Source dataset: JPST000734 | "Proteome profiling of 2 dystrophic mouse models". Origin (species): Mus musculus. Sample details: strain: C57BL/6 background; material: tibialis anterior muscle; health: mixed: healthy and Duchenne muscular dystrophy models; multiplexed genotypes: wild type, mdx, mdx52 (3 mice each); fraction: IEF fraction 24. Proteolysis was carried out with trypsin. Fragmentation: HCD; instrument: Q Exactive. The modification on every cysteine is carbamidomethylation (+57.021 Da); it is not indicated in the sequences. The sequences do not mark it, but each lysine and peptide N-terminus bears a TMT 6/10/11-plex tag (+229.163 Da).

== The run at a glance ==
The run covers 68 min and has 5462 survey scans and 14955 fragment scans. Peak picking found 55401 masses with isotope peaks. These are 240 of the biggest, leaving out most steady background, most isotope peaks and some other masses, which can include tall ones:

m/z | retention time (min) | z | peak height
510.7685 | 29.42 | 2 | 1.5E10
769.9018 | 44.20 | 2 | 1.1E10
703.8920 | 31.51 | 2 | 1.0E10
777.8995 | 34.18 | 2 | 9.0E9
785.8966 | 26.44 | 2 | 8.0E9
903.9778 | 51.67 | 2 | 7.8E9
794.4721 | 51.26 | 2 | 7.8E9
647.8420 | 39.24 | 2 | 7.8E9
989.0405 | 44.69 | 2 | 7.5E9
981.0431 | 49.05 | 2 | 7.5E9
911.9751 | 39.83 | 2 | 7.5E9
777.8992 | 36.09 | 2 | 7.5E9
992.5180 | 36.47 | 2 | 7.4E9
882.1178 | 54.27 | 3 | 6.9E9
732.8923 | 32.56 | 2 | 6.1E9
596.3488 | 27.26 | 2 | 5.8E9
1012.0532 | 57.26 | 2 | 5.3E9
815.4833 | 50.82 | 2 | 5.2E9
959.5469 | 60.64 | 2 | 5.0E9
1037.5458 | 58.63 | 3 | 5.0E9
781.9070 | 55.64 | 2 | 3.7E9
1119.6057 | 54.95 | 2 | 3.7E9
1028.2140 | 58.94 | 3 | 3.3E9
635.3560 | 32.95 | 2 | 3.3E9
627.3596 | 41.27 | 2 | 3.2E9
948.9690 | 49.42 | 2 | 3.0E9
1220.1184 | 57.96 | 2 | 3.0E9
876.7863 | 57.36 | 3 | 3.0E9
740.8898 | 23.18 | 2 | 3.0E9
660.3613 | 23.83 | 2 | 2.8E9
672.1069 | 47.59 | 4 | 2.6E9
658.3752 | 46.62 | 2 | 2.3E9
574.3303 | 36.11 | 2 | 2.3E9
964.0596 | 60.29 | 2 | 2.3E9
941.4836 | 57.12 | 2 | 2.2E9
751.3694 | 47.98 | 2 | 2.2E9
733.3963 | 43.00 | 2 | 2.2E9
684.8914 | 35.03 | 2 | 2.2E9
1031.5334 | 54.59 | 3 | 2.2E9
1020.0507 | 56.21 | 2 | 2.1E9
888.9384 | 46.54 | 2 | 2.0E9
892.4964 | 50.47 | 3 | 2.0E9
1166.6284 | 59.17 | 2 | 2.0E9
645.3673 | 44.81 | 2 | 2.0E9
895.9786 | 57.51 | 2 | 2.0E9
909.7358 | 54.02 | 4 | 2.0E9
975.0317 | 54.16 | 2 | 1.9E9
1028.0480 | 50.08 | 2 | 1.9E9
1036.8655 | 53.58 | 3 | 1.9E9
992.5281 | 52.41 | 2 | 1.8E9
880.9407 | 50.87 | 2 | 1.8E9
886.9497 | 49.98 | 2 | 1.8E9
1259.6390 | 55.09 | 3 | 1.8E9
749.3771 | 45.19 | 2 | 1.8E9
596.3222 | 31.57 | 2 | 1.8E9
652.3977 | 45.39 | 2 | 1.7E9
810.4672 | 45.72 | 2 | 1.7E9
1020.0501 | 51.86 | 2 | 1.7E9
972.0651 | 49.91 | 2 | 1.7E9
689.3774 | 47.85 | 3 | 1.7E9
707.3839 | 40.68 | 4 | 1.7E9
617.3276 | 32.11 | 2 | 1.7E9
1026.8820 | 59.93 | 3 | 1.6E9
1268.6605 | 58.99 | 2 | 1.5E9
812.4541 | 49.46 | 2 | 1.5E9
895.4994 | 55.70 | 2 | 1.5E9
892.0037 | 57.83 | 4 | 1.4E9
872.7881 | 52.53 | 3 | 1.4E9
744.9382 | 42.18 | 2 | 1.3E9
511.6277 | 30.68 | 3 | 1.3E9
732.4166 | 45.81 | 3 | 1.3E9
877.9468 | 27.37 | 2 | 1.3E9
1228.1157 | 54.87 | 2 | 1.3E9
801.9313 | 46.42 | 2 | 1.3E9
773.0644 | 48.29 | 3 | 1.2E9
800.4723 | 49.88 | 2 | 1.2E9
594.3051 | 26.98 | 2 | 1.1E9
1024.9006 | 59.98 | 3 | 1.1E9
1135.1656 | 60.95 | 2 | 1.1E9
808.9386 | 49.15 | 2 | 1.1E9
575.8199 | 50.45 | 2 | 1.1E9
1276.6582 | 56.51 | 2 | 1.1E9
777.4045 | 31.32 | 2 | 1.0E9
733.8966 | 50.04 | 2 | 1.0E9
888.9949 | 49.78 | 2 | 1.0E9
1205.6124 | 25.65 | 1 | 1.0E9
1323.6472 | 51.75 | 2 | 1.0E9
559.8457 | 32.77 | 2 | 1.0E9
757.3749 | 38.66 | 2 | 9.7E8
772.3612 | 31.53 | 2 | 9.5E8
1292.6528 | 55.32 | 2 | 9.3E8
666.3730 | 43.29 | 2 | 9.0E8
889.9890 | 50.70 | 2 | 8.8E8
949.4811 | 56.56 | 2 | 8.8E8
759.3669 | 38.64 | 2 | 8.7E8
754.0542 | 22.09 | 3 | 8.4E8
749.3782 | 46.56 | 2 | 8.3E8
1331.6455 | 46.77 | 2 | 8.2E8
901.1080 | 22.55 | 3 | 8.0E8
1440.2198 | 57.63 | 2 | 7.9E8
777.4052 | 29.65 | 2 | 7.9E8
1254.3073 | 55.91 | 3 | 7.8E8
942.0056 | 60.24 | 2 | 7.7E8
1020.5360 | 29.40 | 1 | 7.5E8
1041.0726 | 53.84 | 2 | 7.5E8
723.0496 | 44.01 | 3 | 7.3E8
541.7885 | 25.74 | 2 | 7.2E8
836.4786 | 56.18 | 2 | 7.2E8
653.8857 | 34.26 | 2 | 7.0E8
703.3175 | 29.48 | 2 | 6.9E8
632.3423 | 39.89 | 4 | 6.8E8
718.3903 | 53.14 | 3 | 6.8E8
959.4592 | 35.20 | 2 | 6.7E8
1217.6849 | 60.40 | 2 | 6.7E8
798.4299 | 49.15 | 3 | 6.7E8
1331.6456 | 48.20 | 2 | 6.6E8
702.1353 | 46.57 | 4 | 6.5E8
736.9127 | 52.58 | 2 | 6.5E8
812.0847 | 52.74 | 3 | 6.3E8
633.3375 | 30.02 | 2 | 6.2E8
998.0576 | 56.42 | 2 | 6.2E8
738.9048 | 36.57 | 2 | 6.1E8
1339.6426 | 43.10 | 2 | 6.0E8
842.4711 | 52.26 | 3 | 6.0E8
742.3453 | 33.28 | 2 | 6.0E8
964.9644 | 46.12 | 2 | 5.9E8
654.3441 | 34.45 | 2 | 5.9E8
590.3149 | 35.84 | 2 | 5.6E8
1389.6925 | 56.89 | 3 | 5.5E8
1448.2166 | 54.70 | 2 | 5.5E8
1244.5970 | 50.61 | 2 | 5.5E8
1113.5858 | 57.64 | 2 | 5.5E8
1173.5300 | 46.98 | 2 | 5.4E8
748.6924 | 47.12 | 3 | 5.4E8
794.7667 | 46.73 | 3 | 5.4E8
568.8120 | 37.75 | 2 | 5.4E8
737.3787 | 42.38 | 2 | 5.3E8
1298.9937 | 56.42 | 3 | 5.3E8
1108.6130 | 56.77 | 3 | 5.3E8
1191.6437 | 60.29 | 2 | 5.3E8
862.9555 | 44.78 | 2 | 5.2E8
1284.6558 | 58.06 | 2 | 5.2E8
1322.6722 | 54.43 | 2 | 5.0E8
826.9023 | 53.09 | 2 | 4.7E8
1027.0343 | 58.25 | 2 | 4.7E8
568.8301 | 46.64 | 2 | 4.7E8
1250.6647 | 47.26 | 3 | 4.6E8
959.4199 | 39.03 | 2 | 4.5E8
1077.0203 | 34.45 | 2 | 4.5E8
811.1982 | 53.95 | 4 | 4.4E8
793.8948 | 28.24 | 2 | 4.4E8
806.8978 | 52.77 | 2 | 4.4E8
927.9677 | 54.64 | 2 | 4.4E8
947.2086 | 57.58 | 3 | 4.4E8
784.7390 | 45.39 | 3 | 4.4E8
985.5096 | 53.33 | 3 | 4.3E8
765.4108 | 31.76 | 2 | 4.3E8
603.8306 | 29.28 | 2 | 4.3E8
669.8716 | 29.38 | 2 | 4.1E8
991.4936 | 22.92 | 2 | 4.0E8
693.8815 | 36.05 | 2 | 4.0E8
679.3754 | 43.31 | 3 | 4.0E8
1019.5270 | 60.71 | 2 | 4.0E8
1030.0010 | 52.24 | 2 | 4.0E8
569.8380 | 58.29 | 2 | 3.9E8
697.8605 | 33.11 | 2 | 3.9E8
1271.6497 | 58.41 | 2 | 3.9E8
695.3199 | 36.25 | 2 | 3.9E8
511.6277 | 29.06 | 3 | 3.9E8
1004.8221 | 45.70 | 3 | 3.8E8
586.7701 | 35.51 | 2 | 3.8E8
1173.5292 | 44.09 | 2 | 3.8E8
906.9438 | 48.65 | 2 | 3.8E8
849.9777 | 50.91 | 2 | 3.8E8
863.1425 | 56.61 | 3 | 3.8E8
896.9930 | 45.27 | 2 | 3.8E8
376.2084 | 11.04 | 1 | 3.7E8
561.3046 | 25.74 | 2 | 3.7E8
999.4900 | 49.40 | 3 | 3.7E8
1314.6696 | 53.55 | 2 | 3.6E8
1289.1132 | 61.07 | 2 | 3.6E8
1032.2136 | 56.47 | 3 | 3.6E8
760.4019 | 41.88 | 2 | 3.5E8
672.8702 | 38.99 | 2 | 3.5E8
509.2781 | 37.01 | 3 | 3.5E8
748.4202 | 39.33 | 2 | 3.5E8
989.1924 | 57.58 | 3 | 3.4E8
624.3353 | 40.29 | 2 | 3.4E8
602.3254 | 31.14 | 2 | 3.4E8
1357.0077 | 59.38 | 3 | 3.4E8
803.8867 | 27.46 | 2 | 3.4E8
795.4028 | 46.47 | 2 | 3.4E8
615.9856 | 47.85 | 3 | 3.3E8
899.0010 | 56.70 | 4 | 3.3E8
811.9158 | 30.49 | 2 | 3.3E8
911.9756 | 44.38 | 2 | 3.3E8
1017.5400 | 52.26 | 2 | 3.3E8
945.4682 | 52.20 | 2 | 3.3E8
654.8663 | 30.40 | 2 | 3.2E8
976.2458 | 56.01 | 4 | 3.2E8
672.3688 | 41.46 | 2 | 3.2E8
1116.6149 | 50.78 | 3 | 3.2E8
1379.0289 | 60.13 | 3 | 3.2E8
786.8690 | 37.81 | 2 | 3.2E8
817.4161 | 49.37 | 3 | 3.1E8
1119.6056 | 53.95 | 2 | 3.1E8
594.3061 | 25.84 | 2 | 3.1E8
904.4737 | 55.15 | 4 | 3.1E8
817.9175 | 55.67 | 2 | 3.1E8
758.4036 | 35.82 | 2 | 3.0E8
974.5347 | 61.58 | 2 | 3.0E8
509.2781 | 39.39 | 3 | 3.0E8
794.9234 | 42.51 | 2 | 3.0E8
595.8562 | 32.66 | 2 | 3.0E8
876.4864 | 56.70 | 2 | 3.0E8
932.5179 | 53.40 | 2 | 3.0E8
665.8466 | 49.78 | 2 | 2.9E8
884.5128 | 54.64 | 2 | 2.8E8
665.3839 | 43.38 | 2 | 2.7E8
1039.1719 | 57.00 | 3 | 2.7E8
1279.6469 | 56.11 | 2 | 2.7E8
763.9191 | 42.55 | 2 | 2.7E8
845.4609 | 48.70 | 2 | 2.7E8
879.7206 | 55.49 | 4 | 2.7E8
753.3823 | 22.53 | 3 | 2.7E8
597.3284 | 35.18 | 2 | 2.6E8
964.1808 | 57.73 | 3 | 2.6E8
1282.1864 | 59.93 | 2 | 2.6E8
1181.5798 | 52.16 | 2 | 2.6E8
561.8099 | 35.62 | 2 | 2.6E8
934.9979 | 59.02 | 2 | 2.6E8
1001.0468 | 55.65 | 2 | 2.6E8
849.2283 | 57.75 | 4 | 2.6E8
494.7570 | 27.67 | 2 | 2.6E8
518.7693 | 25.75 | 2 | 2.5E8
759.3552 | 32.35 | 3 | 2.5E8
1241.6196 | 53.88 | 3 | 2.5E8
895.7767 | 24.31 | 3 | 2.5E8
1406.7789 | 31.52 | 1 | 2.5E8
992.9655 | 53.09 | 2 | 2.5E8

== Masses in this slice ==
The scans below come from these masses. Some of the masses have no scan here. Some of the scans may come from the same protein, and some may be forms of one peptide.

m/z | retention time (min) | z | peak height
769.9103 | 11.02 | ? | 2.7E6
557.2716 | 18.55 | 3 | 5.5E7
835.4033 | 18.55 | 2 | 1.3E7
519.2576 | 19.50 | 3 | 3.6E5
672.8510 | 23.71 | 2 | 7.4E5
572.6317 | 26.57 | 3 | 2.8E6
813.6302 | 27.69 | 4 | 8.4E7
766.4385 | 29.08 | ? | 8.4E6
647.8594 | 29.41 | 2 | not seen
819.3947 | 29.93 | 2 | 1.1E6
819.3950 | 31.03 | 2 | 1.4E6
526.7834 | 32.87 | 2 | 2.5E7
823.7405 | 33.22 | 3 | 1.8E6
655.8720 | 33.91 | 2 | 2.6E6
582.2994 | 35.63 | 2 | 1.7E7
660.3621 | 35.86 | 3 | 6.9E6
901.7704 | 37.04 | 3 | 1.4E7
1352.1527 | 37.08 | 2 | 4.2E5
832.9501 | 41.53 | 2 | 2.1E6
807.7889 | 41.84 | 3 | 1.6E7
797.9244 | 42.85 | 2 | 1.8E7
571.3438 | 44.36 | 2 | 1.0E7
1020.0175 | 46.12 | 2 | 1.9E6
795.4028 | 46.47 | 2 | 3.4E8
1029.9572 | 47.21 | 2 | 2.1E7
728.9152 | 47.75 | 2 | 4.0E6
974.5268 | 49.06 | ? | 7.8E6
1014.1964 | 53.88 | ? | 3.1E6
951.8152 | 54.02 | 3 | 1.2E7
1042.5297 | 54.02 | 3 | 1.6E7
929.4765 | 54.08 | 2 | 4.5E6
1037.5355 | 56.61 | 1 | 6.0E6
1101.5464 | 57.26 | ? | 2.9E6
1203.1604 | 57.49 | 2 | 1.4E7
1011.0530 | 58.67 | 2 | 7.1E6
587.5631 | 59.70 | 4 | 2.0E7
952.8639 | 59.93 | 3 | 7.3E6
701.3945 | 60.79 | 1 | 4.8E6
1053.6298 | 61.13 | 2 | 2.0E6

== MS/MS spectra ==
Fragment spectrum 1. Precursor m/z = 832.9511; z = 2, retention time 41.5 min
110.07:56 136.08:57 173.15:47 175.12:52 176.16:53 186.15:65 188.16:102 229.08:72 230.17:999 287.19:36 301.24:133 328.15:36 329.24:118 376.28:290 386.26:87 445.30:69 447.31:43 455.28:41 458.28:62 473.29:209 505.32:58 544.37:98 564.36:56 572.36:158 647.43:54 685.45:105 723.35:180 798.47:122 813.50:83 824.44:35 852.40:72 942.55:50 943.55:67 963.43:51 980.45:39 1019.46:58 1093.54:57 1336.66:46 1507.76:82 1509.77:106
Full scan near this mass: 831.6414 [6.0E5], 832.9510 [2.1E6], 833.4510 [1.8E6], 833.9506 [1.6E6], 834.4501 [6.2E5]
Possible identities: unknown

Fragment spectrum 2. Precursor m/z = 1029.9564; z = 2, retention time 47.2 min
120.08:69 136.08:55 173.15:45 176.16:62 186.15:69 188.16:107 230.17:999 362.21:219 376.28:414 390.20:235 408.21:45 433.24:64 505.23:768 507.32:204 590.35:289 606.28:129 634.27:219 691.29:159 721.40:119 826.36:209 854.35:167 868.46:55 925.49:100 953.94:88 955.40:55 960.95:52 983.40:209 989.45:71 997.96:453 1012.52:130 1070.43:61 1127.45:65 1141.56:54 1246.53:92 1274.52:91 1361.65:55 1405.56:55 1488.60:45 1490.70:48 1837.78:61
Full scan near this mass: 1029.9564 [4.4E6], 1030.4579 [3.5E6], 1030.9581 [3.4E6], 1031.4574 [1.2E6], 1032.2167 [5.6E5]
Possible identities:
#1 CDEGYESGFMM[Oxidation]MK - 90%
#2 CDEGYESGFM[Oxidation]MMK - 10%
The doubt is over which residue is modified.
Assigned peaks (top candidate): 230.17 is cleaved tag; 505.23 is b(2); 997.96 is precursor-CH4SO++; 376.28 is y(1); 590.35 is y(3)-CH4SO; 390.20 is b(1); 362.21 is a(1); 634.27 is b(3); 826.36 is y(12)-H2O++; 983.40 is b(6); 507.32 is y(2); 854.35 is b(5); 691.29 is b(4); 1012.52 is y(7)-CH4SO; 606.28 is a(3); 721.40 is y(4)-CH4SO; 925.49 is y(6)-CH4SO; 1246.53 is a(9); 1274.52 is b(9); 120.08 is immonium F; 1127.45 is b(8); 1070.43 is b(7); 1405.56 is b(10); 1361.65 is y(10)-CH4SO; 136.08 is immonium Y; 955.40 is a(6); 868.46 is y(5)-CH4SO; 1141.56 is y(8)-CH4SO; 1490.70 is y(11)-CH4SO; 1488.60 is b(11)-CH4SO

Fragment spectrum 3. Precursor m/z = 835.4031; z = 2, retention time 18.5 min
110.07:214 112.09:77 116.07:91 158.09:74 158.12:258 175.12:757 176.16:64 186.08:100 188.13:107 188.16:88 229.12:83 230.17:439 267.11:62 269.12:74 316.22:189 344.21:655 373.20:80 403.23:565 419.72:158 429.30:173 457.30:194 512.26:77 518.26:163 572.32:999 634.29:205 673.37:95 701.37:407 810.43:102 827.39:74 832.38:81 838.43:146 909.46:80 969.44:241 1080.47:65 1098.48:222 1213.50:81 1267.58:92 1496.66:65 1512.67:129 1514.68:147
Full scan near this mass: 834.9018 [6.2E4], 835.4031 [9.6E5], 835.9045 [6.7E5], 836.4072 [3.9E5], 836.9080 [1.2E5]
Possible identities:
#1 NIDEHANEDVER - 99%
Assigned peaks: 572.32 is b(3); 175.12 is y(1); 344.21 is b(1); 403.23 is y(3); 230.17 is cleaved tag; 701.37 is b(4); 969.44 is y(8); 1098.48 is y(9); 110.07 is immonium H; 634.29 is b(9)++; 457.30 is b(2); 316.22 is a(1); 429.30 is a(2); 518.26 is y(4); 838.43 is b(5); 810.43 is a(5); 673.37 is a(4); 1267.58 is b(9); 229.12 is internal-ID; 1213.50 is y(10); 832.38 is y(7); 909.46 is b(6); 112.09 is immonium R-NH3; 512.26 is b(7)++; 158.09 is y(1)-NH3; 1080.47 is y(9)-H2O; 267.11 is internal-EH

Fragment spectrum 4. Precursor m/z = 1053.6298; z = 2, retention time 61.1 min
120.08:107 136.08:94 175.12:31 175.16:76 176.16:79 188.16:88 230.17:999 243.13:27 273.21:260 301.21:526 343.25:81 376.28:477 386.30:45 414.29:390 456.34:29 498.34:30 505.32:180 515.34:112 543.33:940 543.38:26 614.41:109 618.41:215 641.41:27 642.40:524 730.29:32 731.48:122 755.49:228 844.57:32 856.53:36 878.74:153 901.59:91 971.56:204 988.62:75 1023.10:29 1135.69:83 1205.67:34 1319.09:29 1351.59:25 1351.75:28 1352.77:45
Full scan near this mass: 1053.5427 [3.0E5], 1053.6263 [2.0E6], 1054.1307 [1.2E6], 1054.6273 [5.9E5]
Possible identities:
#1 ALEVITDFSGIILEK - 99%
Assigned peaks: 230.17 is cleaved tag; 543.33 is b(3); 301.21 is b(1); 642.40 is b(4); 376.28 is y(1); 414.29 is b(2); 273.21 is a(1); 755.49 is b(5); 618.41 is y(3); 971.56 is b(7); 505.32 is y(2); 731.48 is y(4); 515.34 is a(3); 614.41 is a(4); 120.08 is immonium F; 901.59 is y(6); 1135.69 is y(8); 988.62 is y(7); 386.30 is a(2); 856.53 is b(6); 1205.67 is b(9); 844.57 is y(5); 243.13 is internal-LE

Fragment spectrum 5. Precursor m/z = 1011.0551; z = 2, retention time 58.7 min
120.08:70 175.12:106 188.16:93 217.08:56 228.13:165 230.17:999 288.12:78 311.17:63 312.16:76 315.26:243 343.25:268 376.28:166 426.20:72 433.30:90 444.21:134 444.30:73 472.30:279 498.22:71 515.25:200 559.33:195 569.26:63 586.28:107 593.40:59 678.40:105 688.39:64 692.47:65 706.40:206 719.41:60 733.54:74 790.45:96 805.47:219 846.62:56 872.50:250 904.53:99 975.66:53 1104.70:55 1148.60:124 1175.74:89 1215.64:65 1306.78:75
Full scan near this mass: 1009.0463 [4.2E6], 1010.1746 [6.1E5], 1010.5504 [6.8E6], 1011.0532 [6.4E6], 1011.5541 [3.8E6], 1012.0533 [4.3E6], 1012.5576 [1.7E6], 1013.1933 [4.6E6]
Possible identities:
#1 IESFVVEDIVSGVQNR picked at isotope +1 - 99%
Assigned peaks: 230.17 is cleaved tag; 472.30 is b(2); 343.25 is b(1); 872.50 is y(8); 315.26 is a(1); 805.47 is b(5); 706.40 is b(4); 559.33 is b(3); 228.13 is internal-VQ; 1148.60 is b(8); 175.12 is y(1); 678.40 is a(4); 904.53 is b(6); 444.30 is a(2); 120.08 is immonium F; 1215.64 is y(11); 688.39 is b(4)-H2O; 217.08 is internal-ES

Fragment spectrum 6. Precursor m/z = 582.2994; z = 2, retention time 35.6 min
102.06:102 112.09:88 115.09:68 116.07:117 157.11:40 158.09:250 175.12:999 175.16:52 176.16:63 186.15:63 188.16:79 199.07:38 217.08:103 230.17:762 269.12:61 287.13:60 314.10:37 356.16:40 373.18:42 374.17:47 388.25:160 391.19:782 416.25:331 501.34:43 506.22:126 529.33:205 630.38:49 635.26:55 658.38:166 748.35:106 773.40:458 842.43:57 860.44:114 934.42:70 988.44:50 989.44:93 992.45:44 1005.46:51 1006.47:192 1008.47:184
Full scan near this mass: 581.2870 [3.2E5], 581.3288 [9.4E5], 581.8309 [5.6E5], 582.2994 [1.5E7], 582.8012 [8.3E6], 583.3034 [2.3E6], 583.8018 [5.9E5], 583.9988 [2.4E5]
Possible identities:
#1 WLEDSER - 99%
Assigned peaks: 175.12 is y(1); 391.19 is y(3); 230.17 is cleaved tag; 773.40 is b(4); 416.25 is b(1); 158.09 is y(1)-NH3; 529.33 is b(2); 658.38 is b(3); 388.25 is a(1); 506.22 is y(4); 860.44 is b(5); 748.35 is y(6); 217.08 is internal-SE; 102.06 is immonium E; 112.09 is immonium R-NH3; 287.13 is y(2)-NH3; 842.43 is b(5)-H2O; 635.26 is y(5); 630.38 is a(3); 374.17 is y(3)-NH3; 501.34 is a(2); 373.18 is y(3)-H2O; 157.11 is y(1)-H2O; 199.07 is internal-SE-H2O

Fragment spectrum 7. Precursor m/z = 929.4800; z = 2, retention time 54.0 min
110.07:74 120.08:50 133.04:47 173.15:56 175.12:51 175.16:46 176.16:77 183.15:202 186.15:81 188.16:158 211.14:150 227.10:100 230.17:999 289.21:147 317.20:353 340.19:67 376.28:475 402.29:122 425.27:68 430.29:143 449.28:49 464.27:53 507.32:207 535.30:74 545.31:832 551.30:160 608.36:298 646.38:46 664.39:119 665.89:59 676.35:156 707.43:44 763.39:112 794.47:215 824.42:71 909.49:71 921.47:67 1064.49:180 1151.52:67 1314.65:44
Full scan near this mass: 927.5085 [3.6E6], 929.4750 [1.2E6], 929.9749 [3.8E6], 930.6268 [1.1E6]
Possible identities:
#1 SIDMSWDSVTMK - 99%
Assigned peaks: 230.17 is cleaved tag; 545.31 is b(3); 376.28 is y(1); 317.20 is b(1); 608.36 is y(3); 794.47 is y(5); 507.32 is y(2); 1064.49 is b(7); 676.35 is b(4); 289.21 is a(1); 430.29 is b(2); 402.29 is a(2); 763.39 is b(5); 909.49 is y(6); 1151.52 is b(8); 707.43 is y(4)

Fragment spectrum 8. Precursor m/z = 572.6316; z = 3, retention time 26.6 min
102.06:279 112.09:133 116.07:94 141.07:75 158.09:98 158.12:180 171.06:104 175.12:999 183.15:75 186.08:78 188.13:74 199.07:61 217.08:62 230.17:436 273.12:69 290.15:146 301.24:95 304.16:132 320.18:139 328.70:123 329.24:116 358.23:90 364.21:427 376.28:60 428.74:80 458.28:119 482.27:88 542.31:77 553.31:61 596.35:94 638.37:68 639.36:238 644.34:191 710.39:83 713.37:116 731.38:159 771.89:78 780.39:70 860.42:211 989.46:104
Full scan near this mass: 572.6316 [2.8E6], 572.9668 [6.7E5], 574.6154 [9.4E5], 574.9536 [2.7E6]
Possible identities:
#1 VEDASEEAPLRDR - 99%
Assigned peaks: 175.12 is y(1); 230.17 is cleaved tag; 364.21 is y(6)++; 102.06 is immonium E; 639.36 is y(5)-NH3; 860.42 is b(6); 644.34 is b(4); 731.38 is b(5); 290.15 is y(2); 320.18 is y(5)-NH3++; 112.09 is immonium R-NH3; 328.70 is y(5)++; 458.28 is b(2); 329.24 is b(1); 713.37 is b(5)-H2O; 989.46 is b(7); 158.09 is y(1)-NH3; 301.24 is a(1); 482.27 is internal-PLRD; 710.39 is y(6)-NH3; 428.74 is y(7)++; 542.31 is y(4)-NH3; 273.12 is y(2)-NH3; 638.37 is y(5)-H2O; 217.08 is internal-SE; 199.07 is internal-SE-H2O

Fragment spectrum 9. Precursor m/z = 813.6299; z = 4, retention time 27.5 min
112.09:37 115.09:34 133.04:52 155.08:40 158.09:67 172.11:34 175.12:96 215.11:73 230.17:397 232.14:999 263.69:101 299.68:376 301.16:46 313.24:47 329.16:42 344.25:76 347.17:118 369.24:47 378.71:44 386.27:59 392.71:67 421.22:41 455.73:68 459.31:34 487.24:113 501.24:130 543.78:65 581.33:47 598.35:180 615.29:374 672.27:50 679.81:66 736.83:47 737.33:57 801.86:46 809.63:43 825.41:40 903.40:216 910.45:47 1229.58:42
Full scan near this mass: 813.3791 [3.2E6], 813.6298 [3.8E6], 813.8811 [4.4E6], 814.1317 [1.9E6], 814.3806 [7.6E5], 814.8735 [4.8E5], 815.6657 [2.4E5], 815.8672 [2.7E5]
Possible identities:
#1 RPDGEGCIDENECQTKPGICEN[Deamidated]GR picked at isotope +1 - 85%
#2 another sequence or form - 15%
Assigned peaks: 232.14 is y(2); 230.17 is cleaved tag; 299.68 is b(3)++; 615.29 is b(9)++; 903.40 is y(8); 598.35 is b(3); 501.24 is b(7)++; 347.17 is y(3); 175.12 is y(1); 215.11 is y(2)-NH3; 158.09 is y(1)-NH3; 392.71 is b(5)++; 679.81 is b(10)++; 386.27 is b(1); 737.33 is b(11)++ iso1; 133.04 is immonium C(cam); 672.27 is internal-PGICEN[Deamidated]; 581.33 is b(3)-NH3; 736.83 is b(11)++; 1229.58 is b(9); 329.16 is y(3)-H2O; 421.22 is b(6)++; 825.41 is y(12)++; 155.08 is internal-PG; 112.09 is immonium R-NH3; 459.31 is internal-TK

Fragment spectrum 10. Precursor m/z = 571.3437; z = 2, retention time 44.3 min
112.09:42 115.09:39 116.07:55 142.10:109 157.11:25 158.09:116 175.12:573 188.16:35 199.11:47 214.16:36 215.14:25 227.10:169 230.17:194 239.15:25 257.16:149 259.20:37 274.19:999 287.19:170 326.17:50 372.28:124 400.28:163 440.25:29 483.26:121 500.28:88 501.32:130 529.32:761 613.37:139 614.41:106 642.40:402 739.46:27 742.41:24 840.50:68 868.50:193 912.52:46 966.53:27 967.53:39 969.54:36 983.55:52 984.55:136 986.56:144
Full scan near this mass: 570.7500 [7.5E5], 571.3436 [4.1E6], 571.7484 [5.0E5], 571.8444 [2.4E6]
Possible identities:
#1 GIEIPEVR - 99%
Assigned peaks: 274.19 is y(2); 529.32 is b(3); 175.12 is y(1); 642.40 is b(4); 230.17 is cleaved tag; 868.50 is b(6); 287.19 is b(1); 227.10 is internal-PE; 400.28 is b(2); 257.16 is y(2)-NH3; 613.37 is y(5); 501.32 is a(3); 372.28 is a(2); 483.26 is y(4)-NH3; 158.09 is y(1)-NH3; 614.41 is a(4); 500.28 is y(4); 840.50 is a(6); 326.17 is internal-PEV; 199.11 is internal-PE-CO; 112.09 is immonium R-NH3; 259.20 is a(1); 739.46 is b(5); 157.11 is y(1)-H2O; 742.41 is y(6)

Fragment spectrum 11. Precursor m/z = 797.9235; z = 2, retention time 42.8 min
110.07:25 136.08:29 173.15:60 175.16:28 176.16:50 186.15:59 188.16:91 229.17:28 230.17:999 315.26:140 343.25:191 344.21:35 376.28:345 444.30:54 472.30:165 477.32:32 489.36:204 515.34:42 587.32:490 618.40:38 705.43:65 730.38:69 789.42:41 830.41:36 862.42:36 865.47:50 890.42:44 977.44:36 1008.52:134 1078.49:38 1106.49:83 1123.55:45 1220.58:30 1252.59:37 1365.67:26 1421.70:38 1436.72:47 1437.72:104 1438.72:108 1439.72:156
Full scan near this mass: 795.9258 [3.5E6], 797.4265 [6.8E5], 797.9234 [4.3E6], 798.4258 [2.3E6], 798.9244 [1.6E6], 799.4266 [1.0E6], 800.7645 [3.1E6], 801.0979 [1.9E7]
Possible identities:
#1 LEDECTELK - 99%
Assigned peaks: 230.17 is cleaved tag; 587.32 is b(3); 376.28 is y(1); 489.36 is y(2); 343.25 is b(1); 472.30 is b(2); 315.26 is a(1); 1008.52 is y(6); 1106.49 is b(7); 444.30 is a(2); 1123.55 is y(7); 1078.49 is a(7); 618.40 is y(3); 1252.59 is y(8); 977.44 is b(6)

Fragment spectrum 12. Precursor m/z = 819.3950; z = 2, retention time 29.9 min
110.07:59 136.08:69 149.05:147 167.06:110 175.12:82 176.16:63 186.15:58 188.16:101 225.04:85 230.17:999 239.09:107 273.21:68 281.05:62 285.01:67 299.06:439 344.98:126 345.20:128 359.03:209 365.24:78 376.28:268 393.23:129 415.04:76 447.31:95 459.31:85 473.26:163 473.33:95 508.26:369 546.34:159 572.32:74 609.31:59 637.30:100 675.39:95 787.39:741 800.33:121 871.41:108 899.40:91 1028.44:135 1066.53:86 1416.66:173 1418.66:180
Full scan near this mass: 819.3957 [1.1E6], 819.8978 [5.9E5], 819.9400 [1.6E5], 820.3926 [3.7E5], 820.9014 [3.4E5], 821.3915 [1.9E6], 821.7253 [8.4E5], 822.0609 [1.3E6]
Possible identities:
#1 YDEM[Dioxidation]VESM[Oxidation]K - 90%
Assigned peaks: 230.17 is cleaved tag; 787.39 is precursor-CH4SO++; 508.26 is b(2); 376.28 is y(1); 546.34 is y(3)-CH4SO; 1028.44 is b(6); 393.23 is b(1); 800.33 is b(4); 871.41 is a(5); 637.30 is b(3); 675.39 is y(4)-CH4SO; 899.40 is b(5); 1066.53 is y(7)-CH4SO; 459.31 is y(2)-CH4SO; 365.24 is a(1); 136.08 is immonium Y; 609.31 is a(3)

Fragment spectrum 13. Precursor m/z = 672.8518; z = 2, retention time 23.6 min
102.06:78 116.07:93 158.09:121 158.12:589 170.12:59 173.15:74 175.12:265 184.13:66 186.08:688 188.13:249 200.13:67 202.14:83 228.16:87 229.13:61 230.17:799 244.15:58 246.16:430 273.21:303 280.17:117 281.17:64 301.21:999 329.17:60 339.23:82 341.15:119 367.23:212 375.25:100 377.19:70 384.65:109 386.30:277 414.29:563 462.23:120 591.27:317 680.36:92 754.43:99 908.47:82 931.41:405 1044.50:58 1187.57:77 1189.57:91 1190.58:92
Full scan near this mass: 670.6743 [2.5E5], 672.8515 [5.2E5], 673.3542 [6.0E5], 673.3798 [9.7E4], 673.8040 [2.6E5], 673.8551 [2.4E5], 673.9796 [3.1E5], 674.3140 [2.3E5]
Possible identities:
#1 AIPAGDESEAR - 99%
Assigned peaks: 301.21 is b(1); 230.17 is cleaved tag; 414.29 is b(2); 246.16 is y(2); 931.41 is y(9); 591.27 is y(5); 273.21 is a(1); 386.30 is a(2); 175.12 is y(1); 158.09 is y(1)-NH3; 462.23 is y(4); 341.15 is internal-PAGD; 754.43 is b(6); 102.06 is immonium E; 229.13 is y(2)-NH3; 1044.50 is y(10)

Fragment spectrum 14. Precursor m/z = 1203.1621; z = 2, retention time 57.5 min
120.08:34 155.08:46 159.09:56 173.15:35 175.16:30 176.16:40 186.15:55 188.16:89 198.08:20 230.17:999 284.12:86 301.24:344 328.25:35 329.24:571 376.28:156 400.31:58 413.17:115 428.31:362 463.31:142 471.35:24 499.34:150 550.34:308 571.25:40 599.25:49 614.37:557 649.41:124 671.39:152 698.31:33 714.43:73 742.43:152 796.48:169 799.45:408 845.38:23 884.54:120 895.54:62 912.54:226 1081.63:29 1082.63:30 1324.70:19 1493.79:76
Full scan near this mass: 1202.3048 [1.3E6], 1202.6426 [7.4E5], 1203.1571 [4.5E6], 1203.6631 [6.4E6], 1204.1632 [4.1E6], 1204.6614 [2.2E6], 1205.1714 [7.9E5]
Possible identities:
#1 VVADGAGLPGEEWVFVSSK - 99%
Assigned peaks: 230.17 is cleaved tag; 329.24 is b(1); 614.37 is b(4); 799.45 is b(7); 428.31 is b(2); 301.24 is a(1); 550.34 is y(3); 912.54 is b(8); 796.48 is y(5); 376.28 is y(1); 742.43 is b(6); 671.39 is b(5); 499.34 is b(3); 463.31 is y(2); 649.41 is y(4); 884.54 is a(8); 413.17 is internal-PGEE; 284.12 is internal-PGE; 1493.79 is y(11); 714.43 is a(6); 895.54 is y(6); 400.31 is a(2); 159.09 is immonium W; 599.25 is internal-PGEEW; 155.08 is internal-PG; 120.08 is immonium F; 698.31 is internal-PGEEWV; 1082.63 is y(7) iso1; 1081.63 is y(7); 471.35 is a(3); 1324.70 is b(12)

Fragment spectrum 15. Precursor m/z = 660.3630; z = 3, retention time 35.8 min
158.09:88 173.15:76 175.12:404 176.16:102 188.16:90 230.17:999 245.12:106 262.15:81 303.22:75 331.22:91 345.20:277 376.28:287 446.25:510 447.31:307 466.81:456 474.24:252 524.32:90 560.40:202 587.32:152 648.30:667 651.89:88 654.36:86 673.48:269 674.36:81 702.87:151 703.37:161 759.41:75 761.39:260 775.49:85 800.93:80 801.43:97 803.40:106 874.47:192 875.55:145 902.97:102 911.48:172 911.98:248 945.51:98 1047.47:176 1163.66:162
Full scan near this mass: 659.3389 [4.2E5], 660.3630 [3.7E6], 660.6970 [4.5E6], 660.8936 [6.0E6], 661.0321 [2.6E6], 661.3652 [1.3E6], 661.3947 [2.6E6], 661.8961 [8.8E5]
Possible identities:
#1 DELSEEDKLTVSR - 99%
Assigned peaks: 230.17 is cleaved tag; 446.25 is a(2); 466.81 is y(6)++; 175.12 is y(1); 345.20 is b(1); 474.24 is b(2); 1047.47 is b(7); 703.37 is b(8)++ iso1; 587.32 is b(3); 702.87 is b(8)++; 245.12 is y(2)-NH3; 803.40 is b(5); 801.43 is b(10)-H2O++ iso1; 524.32 is y(7)++; 158.09 is y(1)-NH3; 654.36 is precursor-H2O+++; 262.15 is y(2); 674.36 is b(4); 800.93 is b(10)-H2O++; 759.41 is b(9)++

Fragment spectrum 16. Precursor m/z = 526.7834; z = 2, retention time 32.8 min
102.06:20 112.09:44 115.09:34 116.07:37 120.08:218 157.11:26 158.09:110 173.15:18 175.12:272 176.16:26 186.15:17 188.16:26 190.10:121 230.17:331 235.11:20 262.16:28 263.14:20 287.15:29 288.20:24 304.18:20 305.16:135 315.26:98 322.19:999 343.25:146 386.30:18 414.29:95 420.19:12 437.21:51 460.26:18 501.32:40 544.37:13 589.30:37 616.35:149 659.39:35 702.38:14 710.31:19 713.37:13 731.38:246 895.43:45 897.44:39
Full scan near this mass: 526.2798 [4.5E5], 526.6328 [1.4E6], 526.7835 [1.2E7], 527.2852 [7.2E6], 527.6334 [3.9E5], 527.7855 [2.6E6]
Possible identities:
#1 LASDDFR - 99%
Assigned peaks: 322.19 is y(2); 230.17 is cleaved tag; 175.12 is y(1); 731.38 is b(5); 120.08 is immonium F; 616.35 is b(4); 343.25 is b(1); 305.16 is y(2)-NH3; 158.09 is y(1)-NH3; 315.26 is a(1); 414.29 is b(2); 437.21 is y(3); 112.09 is immonium R-NH3; 501.32 is b(3); 157.11 is y(1)-H2O; 304.18 is y(2)-H2O; 710.31 is y(6); 386.30 is a(2); 713.37 is b(5)-H2O; 420.19 is y(3)-NH3

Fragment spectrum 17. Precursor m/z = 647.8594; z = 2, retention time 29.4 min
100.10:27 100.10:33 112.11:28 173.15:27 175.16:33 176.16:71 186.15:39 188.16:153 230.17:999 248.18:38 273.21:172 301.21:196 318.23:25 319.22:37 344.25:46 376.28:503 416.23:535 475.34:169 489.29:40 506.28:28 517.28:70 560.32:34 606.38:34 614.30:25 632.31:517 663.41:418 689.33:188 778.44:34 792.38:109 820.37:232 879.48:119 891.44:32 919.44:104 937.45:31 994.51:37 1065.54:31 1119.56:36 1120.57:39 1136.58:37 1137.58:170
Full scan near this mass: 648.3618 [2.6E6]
Possible identities:
#1 ADTDGMVK - 99%
Assigned peaks: 230.17 is cleaved tag; 416.23 is b(2); 632.31 is b(4); 376.28 is y(1); 663.41 is y(4); 820.37 is b(6); 301.21 is b(1); 689.33 is b(5); 273.21 is a(1); 475.34 is y(2); 879.48 is y(6); 792.38 is a(6); 919.44 is b(7); 517.28 is b(3); 489.29 is a(3); 994.51 is y(7); 778.44 is y(5); 606.38 is y(3); 891.44 is a(7); 614.30 is b(4)-H2O

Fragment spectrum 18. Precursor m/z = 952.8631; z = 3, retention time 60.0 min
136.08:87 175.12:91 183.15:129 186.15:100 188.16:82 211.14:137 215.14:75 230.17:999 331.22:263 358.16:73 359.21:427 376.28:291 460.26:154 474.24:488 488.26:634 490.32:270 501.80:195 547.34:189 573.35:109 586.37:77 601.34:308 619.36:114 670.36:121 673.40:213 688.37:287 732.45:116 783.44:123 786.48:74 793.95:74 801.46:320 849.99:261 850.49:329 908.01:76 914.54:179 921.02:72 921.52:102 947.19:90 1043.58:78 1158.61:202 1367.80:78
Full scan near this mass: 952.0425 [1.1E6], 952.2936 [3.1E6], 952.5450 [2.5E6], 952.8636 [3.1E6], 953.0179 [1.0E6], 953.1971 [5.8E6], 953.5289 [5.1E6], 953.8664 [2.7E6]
Possible identities:
#1 EEISLLEDLNQVIENRLENK - 99%
Assigned peaks: 230.17 is cleaved tag; 488.26 is b(2); 359.21 is b(1); 850.49 is y(12)++ iso1; 801.46 is b(5); 601.34 is b(3); 376.28 is y(1); 688.37 is b(4); 490.32 is y(2); 331.22 is a(1); 849.99 is y(12)++; 1158.61 is b(8); 501.80 is y(6)++; 914.54 is b(6); 460.26 is a(2); 783.44 is b(5)-H2O; 670.36 is b(4)-H2O; 732.45 is y(4); 619.36 is y(3); 573.35 is a(3); 947.19 is precursor-NH3+++; 1043.58 is b(7); 358.16 is internal-LED

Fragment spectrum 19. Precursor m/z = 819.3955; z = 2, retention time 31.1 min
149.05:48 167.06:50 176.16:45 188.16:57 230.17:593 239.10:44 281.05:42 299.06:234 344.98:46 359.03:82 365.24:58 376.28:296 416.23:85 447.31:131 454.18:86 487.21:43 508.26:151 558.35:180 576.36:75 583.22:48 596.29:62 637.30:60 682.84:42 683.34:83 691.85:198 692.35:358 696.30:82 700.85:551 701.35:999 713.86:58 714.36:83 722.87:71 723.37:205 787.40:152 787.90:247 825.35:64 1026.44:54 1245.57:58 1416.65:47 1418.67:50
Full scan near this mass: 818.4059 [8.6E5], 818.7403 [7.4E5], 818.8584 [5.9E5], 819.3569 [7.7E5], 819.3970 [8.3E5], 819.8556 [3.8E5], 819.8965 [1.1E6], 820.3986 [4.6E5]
Possible identities:
#1 YDEM[Oxidation]VESM[Dioxidation]K - 40%
#2 another sequence or form - 60%
Assigned peaks: 230.17 is cleaved tag; 376.28 is y(1); 787.90 is precursor-CH4SO++ iso1; 787.40 is precursor-CH4SO++; 508.26 is b(2); 637.30 is b(3); 365.24 is a(1); 1245.57 is y(8)

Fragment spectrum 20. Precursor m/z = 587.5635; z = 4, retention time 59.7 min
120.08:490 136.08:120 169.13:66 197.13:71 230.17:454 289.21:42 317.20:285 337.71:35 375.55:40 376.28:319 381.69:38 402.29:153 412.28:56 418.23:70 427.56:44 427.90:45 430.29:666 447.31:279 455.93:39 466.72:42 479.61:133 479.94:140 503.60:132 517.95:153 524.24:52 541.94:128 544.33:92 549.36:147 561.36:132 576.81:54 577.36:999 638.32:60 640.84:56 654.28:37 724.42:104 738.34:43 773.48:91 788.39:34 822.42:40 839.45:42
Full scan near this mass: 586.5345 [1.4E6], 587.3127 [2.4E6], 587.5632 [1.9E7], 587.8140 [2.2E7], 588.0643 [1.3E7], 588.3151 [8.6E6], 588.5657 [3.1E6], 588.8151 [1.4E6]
Possible identities:
#1 SLFPVVLEQLDDYNAK plus a calcium ion in place of two protons (+37.947 Da), site not determined - 90%
Assigned peaks: 577.36 is b(3); 430.29 is b(2); 120.08 is immonium F; 230.17 is cleaved tag; 376.28 is y(1); 317.20 is b(1); 447.31 is y(2); 402.29 is a(2); 549.36 is a(3); 561.36 is y(3); 136.08 is immonium Y; 724.42 is y(4); 544.33 is y(3)-NH3; 773.48 is b(5); 197.13 is internal-PV; 169.13 is internal-PV-CO; 412.28 is b(2)-H2O; 738.34 is y(10)++; 839.45 is y(5); 289.21 is a(1); 822.42 is y(5)-NH3

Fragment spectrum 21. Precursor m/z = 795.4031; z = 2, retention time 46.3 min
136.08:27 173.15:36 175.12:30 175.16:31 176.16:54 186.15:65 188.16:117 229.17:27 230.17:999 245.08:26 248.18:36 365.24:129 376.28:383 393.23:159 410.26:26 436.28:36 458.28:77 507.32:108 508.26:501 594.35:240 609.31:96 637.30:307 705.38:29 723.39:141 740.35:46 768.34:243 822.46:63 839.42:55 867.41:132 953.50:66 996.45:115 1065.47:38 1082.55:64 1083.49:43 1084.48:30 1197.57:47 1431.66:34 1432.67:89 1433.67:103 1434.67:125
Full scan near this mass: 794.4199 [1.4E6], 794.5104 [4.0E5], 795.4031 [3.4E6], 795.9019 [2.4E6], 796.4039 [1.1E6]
Against scan 12, the neutral mass is about 47.98 Da lighter. Shared peaks include scan 12's b(1), b(2), b(3) and y(1).
Possible identities:
#1 YDEMVESMK - 99%
Assigned peaks: 230.17 is cleaved tag; 508.26 is b(2); 376.28 is y(1); 637.30 is b(3); 768.34 is b(4); 594.35 is y(3); 393.23 is b(1); 723.39 is y(4); 867.41 is b(5); 365.24 is a(1); 996.45 is b(6); 507.32 is y(2); 609.31 is a(3); 953.50 is y(6); 1082.55 is y(7); 822.46 is y(5); 839.42 is a(5); 1197.57 is y(8); 740.35 is a(4); 1083.49 is b(7); 1065.47 is b(7)-H2O; 705.38 is y(4)-H2O; 136.08 is immonium Y; 245.08 is internal-DE

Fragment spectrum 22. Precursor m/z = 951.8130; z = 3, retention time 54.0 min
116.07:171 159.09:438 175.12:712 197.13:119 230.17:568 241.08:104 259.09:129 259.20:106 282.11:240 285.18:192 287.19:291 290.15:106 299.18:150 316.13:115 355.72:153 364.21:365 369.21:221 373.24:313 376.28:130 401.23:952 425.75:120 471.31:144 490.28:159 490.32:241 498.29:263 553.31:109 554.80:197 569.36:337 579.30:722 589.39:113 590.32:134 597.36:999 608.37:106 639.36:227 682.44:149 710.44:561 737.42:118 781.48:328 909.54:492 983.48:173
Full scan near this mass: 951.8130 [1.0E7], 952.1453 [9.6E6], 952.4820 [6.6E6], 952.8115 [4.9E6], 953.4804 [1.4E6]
Possible identities:
#1 GNPVIAQWEEVEDASE[Methyl]EAPLRDR - 40%
#2 GNPVIAQWEEVEDASEE[Methyl]APLRDR - 40%
#3 another sequence or form - 20%
The doubt is over which residue is modified.
Assigned peaks (top candidate): 597.36 is b(4); 401.23 is b(2); 579.30 is y(10)++; 175.12 is y(1); 230.17 is cleaved tag; 710.44 is b(5); 909.54 is b(7); 159.09 is immonium W; 364.21 is y(6)++; 569.36 is a(4); 781.48 is b(6); 373.24 is a(2); 287.19 is b(1); 498.29 is b(3); 639.36 is y(5)-NH3; 682.44 is a(5); 259.09 is internal-EE; 197.13 is internal-PV; 316.13 is internal-WE; 290.15 is y(2); 259.20 is a(1); 241.08 is internal-EE-H2O

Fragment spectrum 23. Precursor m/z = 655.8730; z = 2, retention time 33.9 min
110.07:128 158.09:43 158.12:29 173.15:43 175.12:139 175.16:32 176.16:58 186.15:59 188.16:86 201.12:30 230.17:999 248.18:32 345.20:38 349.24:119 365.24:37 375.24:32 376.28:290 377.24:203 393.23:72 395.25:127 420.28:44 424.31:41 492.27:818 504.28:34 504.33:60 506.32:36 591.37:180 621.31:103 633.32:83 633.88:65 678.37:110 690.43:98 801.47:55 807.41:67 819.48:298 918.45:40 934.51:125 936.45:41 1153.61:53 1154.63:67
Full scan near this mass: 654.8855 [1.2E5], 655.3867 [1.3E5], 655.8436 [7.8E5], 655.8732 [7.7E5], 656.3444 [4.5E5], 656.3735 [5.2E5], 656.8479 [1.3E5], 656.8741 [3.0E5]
Possible identities:
#1 FN[Deamidated]EVSQK - 99%
Assigned peaks: 230.17 is cleaved tag; 492.27 is b(2); 819.48 is y(5); 376.28 is y(1); 377.24 is b(1); 591.37 is y(3); 934.51 is y(6); 349.24 is a(1); 621.31 is b(3); 690.43 is y(4); 807.41 is b(5); 504.33 is y(2); 801.47 is y(5)-H2O

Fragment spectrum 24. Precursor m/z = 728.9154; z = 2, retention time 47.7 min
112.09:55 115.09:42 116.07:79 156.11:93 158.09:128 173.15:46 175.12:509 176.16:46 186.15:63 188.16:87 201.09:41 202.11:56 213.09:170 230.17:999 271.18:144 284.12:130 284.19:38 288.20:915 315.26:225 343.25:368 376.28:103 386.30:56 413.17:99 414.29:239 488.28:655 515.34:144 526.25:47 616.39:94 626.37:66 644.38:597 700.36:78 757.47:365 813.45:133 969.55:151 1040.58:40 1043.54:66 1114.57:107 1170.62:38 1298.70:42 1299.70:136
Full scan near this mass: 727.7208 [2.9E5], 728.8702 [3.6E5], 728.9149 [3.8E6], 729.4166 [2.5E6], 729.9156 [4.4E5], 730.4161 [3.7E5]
Possible identities:
#1 LATELPDAELR - 99%
Assigned peaks: 230.17 is cleaved tag; 288.20 is y(2); 488.28 is y(4); 644.38 is b(4); 175.12 is y(1); 343.25 is b(1); 757.47 is b(5); 414.29 is b(2); 315.26 is a(1); 213.09 is internal-PD; 969.55 is b(7); 515.34 is b(3); 271.18 is y(2)-NH3; 813.45 is y(7); 284.12 is internal-PDA; 158.09 is y(1)-NH3; 1114.57 is y(10); 413.17 is internal-PDAE; 616.39 is a(4); 700.36 is y(6); 1043.54 is y(9); 626.37 is b(4)-H2O; 386.30 is a(2); 112.09 is immonium R-NH3; 526.25 is internal-PDAEL; 201.09 is internal-AE; 1040.58 is b(8)

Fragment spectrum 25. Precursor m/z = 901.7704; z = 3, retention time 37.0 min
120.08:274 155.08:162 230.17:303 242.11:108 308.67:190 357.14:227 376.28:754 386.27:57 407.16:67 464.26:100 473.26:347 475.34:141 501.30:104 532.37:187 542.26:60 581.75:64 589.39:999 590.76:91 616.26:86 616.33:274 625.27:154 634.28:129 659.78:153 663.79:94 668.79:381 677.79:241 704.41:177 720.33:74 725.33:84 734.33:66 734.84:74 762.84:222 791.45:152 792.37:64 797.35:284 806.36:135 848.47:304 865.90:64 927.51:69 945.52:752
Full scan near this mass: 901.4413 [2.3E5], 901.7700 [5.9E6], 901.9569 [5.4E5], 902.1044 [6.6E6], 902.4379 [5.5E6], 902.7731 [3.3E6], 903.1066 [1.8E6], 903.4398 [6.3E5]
Possible identities:
#1 RDDECSSTSSLGSFPGSDGGVK - 99%
Assigned peaks: 589.39 is y(4); 376.28 is y(1); 945.52 is y(8); 668.79 is b(10)-H2O++; 473.26 is y(8)++; 848.47 is y(7); 230.17 is cleaved tag; 797.35 is b(13)-H2O++; 120.08 is immonium F; 616.33 is b(3); 677.79 is b(10)++; 357.14 is internal-PGSD; 762.84 is b(12)++; 308.67 is b(3)++; 532.37 is y(3); 704.41 is y(5); 155.08 is internal-PG; 625.27 is b(9)-H2O++; 791.45 is y(6); 475.34 is y(2); 806.36 is b(13)++; 634.28 is b(9)++; 242.11 is internal-PGS; 501.30 is b(2); 464.26 is y(8)-H2O++; 590.76 is b(8)++; 725.33 is b(11)-H2O++; 734.84 is b(11)++ iso1; 927.51 is y(8)-H2O; 734.33 is b(11)++; 581.75 is b(8)-H2O++; 386.27 is b(1)

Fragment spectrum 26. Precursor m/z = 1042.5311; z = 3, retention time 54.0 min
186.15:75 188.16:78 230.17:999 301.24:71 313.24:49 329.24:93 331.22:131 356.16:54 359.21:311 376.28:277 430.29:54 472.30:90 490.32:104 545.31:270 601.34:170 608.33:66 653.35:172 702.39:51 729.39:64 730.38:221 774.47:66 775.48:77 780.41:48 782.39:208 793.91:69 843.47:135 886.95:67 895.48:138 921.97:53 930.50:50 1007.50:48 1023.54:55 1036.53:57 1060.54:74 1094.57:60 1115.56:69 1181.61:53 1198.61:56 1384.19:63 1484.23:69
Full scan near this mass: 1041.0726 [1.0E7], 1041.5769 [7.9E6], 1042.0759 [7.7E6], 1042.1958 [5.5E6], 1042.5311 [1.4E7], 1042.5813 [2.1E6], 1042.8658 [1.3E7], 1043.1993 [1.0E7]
Possible identities:
#1 ELEETSEETGHWQSMFQKNK - 85%
#2 another sequence or form - 15%
Assigned peaks: 230.17 is cleaved tag; 359.21 is b(1); 376.28 is y(1); 730.38 is b(4); 601.34 is b(3); 331.22 is a(1); 490.32 is y(2); 472.30 is b(2); 1384.19 is y(19)++; 1036.53 is precursor-H2O+++; 1198.61 is y(16)++; 702.39 is a(4)

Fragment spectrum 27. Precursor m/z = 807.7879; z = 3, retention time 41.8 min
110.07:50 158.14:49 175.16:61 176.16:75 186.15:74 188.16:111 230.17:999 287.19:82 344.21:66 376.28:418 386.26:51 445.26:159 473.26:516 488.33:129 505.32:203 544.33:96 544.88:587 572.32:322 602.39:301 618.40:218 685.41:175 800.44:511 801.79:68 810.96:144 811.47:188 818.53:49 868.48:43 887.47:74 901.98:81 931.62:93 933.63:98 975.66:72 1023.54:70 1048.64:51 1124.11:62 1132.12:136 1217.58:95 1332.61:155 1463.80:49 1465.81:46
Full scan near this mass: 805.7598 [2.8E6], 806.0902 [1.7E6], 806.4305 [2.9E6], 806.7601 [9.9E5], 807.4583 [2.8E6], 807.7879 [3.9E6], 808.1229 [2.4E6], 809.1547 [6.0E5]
Possible identities:
#1 GGEVLDSSQDDIKLEK picked at isotope +1 - 90%
Assigned peaks: 230.17 is cleaved tag; 544.88 is y(5)++; 473.26 is b(3); 800.44 is b(6); 376.28 is y(1); 572.32 is b(4); 602.39 is y(6)++; 618.40 is y(3); 505.32 is y(2); 811.47 is y(10)++ iso1; 685.41 is b(5); 445.26 is a(3); 1332.61 is b(11); 810.96 is y(10)++; 488.33 is y(4)++; 544.33 is a(4); 1217.58 is b(10); 287.19 is b(1); 901.98 is b(13)++; 887.47 is b(7); 975.66 is y(4); 801.79 is precursor-NH3+++; 344.21 is b(2); 868.48 is y(11)++

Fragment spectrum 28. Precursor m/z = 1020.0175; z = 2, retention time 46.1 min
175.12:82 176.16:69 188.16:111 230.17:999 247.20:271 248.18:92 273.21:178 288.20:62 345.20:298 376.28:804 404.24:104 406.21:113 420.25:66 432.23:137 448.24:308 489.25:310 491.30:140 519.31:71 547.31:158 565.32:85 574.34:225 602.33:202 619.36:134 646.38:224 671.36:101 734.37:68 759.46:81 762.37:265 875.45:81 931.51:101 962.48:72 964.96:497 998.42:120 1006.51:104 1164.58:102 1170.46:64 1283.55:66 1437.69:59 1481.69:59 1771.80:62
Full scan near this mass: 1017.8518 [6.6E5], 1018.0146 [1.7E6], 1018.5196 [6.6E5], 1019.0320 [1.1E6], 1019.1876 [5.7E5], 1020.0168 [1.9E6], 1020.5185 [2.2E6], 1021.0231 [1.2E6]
Possible identities:
#1 DSGICISASNWQDK - 99%
Assigned peaks: 230.17 is cleaved tag; 376.28 is y(1); 489.25 is b(3); 345.20 is b(1); 762.37 is b(5); 574.34 is a(4); 602.33 is b(4); 491.30 is y(2); 432.23 is b(2); 619.36 is y(3); 404.24 is a(2); 1006.51 is y(6); 1164.58 is y(8); 875.45 is b(6); 962.48 is b(7); 734.37 is a(5); 1437.69 is y(10)

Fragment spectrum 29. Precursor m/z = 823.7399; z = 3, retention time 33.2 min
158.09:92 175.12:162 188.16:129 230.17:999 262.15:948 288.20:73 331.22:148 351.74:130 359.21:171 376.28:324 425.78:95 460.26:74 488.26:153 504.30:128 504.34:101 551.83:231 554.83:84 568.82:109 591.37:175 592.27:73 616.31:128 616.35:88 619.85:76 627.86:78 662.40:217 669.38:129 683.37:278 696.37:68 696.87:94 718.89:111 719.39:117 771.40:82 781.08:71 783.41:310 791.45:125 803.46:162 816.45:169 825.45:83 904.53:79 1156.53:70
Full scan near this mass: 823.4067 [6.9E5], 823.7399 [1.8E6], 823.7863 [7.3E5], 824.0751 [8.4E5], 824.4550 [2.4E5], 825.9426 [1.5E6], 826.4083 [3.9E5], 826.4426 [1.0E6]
Possible identities:
#1 EEQMAESKLENESQDSR picked at isotope +1 - 90%
Assigned peaks: 230.17 is cleaved tag; 262.15 is y(2); 359.21 is b(1); 175.12 is y(1); 488.26 is b(2); 331.22 is a(1); 616.31 is b(3); 696.87 is b(8)++ iso1; 158.09 is y(1)-NH3; 460.26 is a(2); 592.27 is y(5); 696.37 is b(8)++

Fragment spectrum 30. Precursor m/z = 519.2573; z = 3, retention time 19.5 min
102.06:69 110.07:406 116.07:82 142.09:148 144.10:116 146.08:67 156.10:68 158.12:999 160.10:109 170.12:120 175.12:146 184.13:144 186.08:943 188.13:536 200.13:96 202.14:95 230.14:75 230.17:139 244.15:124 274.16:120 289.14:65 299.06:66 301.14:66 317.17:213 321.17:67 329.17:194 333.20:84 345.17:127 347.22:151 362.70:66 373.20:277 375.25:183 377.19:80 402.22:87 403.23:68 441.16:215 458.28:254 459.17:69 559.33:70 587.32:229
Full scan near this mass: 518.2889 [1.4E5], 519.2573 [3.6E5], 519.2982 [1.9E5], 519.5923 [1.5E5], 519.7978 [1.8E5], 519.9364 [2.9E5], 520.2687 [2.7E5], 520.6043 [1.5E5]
Relative to scan 3, the neutral mass is about 114.04 Da lighter. Shared peaks include that scan's y(1) and y(3). Shifted by that mass: that scan's b(3) to 458.28 (b(2) here), b(4) to 587.32 (b(3) here).
Possible identities:
#1 IDEHANEDVER - 50%
#2 another sequence or form - 50%
Assigned peaks: 110.07 is immonium H; 458.28 is b(2); 587.32 is b(3); 175.12 is y(1); 230.17 is cleaved tag; 559.33 is a(3); 102.06 is immonium E; 403.23 is y(3); 362.70 is b(4)++

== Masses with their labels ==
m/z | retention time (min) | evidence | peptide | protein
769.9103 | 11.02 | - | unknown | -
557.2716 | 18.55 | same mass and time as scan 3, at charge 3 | NIDEHANEDVER | Rab10
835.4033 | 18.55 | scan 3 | NIDEHANEDVER | Rab10
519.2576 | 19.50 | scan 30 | IDEHANEDVER (uncertain) | Rab10, if the peptide is right
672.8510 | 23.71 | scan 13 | AIPAGDESEAR | Srl
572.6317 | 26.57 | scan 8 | VEDASEEAPLRDR | Srl (or a close relative)
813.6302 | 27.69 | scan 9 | RPDGEGCIDENECQTKPGICEN[Deamidated]GR picked at isotope +1 | Fbn1
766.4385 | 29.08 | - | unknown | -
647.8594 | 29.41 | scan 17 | ADTDGMVK | Dld
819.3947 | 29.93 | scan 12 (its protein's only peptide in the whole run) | YDEM[Dioxidation]VESM[Oxidation]K | Ywhae (rests on one peptide)
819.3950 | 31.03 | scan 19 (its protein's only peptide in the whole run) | YDEM[Oxidation]VESM[Dioxidation]K (only a guess) | Ywhae, if the peptide is right (rests on one peptide)
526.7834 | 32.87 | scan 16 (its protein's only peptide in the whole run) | LASDDFR | Krt34 (or a close relative), a contaminant (rests on one peptide)
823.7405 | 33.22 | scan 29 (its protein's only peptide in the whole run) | EEQMAESKLENESQDSR picked at isotope +1 | Nes (rests on one peptide)
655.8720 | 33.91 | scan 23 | FN[Deamidated]EVSQK | Fbn1
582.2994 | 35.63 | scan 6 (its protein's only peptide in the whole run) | WLEDSER | Lrrfip2 (rests on one peptide)
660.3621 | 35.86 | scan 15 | DELSEEDKLTVSR | Atp5f1b
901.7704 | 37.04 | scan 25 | RDDECSSTSSLGSFPGSDGGVK | Usp4
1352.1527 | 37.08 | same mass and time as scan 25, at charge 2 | RDDECSSTSSLGSFPGSDGGVK | Usp4
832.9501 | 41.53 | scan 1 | unknown | -
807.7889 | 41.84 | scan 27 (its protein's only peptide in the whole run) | GGEVLDSSQDDIKLEK picked at isotope +1 | Clpx (rests on one peptide)
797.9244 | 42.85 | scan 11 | LEDECTELK | Myh7b
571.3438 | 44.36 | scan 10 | GIEIPEVR | Dld
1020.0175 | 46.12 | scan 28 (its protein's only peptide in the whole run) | DSGICISASNWQDK | Samd4a (rests on one peptide)
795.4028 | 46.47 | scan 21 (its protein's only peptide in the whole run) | YDEMVESMK | Ywhae (rests on one peptide)
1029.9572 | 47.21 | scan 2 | CDEGYESGFMM[Oxidation]MK (site uncertain) | Fbn1
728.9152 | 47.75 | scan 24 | LATELPDAELR | Cul5
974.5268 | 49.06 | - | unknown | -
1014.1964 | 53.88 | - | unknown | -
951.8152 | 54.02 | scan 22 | GNPVIAQWEEVEDASE[Methyl]EAPLRDR (only a guess) | Srl, if the peptide is right
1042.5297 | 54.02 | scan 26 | ELEETSEETGHWQSMFQKNK | -
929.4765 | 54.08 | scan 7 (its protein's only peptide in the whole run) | SIDMSWDSVTMK | Puf60 (rests on one peptide)
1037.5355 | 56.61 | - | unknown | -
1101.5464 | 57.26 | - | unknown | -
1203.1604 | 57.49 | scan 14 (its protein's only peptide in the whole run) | VVADGAGLPGEEWVFVSSK | Gfus (rests on one peptide)
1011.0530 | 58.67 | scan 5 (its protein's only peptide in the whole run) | IESFVVEDIVSGVQNR picked at isotope +1 | Rigi (rests on one peptide)
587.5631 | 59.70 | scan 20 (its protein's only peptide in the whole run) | SLFPVVLEQLDDYNAK + a calcium ion in place of two protons (+37.947 Da) (site open) | Lama4 (rests on one peptide)
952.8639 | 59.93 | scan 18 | EEISLLEDLNQVIENRLENK | Srl (or a close relative)
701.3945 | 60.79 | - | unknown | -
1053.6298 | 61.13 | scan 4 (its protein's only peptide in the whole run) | ALEVITDFSGIILEK | Gtf3c3 (rests on one peptide)

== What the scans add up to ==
- Scans 2, 9 and 23: 3 peptides of Fibrillin-1 (Fbn1, Q61554). These scans cover residues 279-285, 1099-1111 and 2285-2308 of its 2873 residues.
- Scans 8, 13 and 18: 3 peptides of Isoform 2 of Sarcalumenin (Srl, Q7TQ48-1). These scans cover residues 237-247, 460-472 and 747-766 of its 910 residues. 2 of the peptides could also come from a close relative. Scan 22 may belong here too.
- Scans 10 and 17: 2 peptides of Dihydrolipoyl dehydrogenase, mitochondrial (Dld, O08749). These scans cover residues 110-117 and 433-440 of its 509 residues.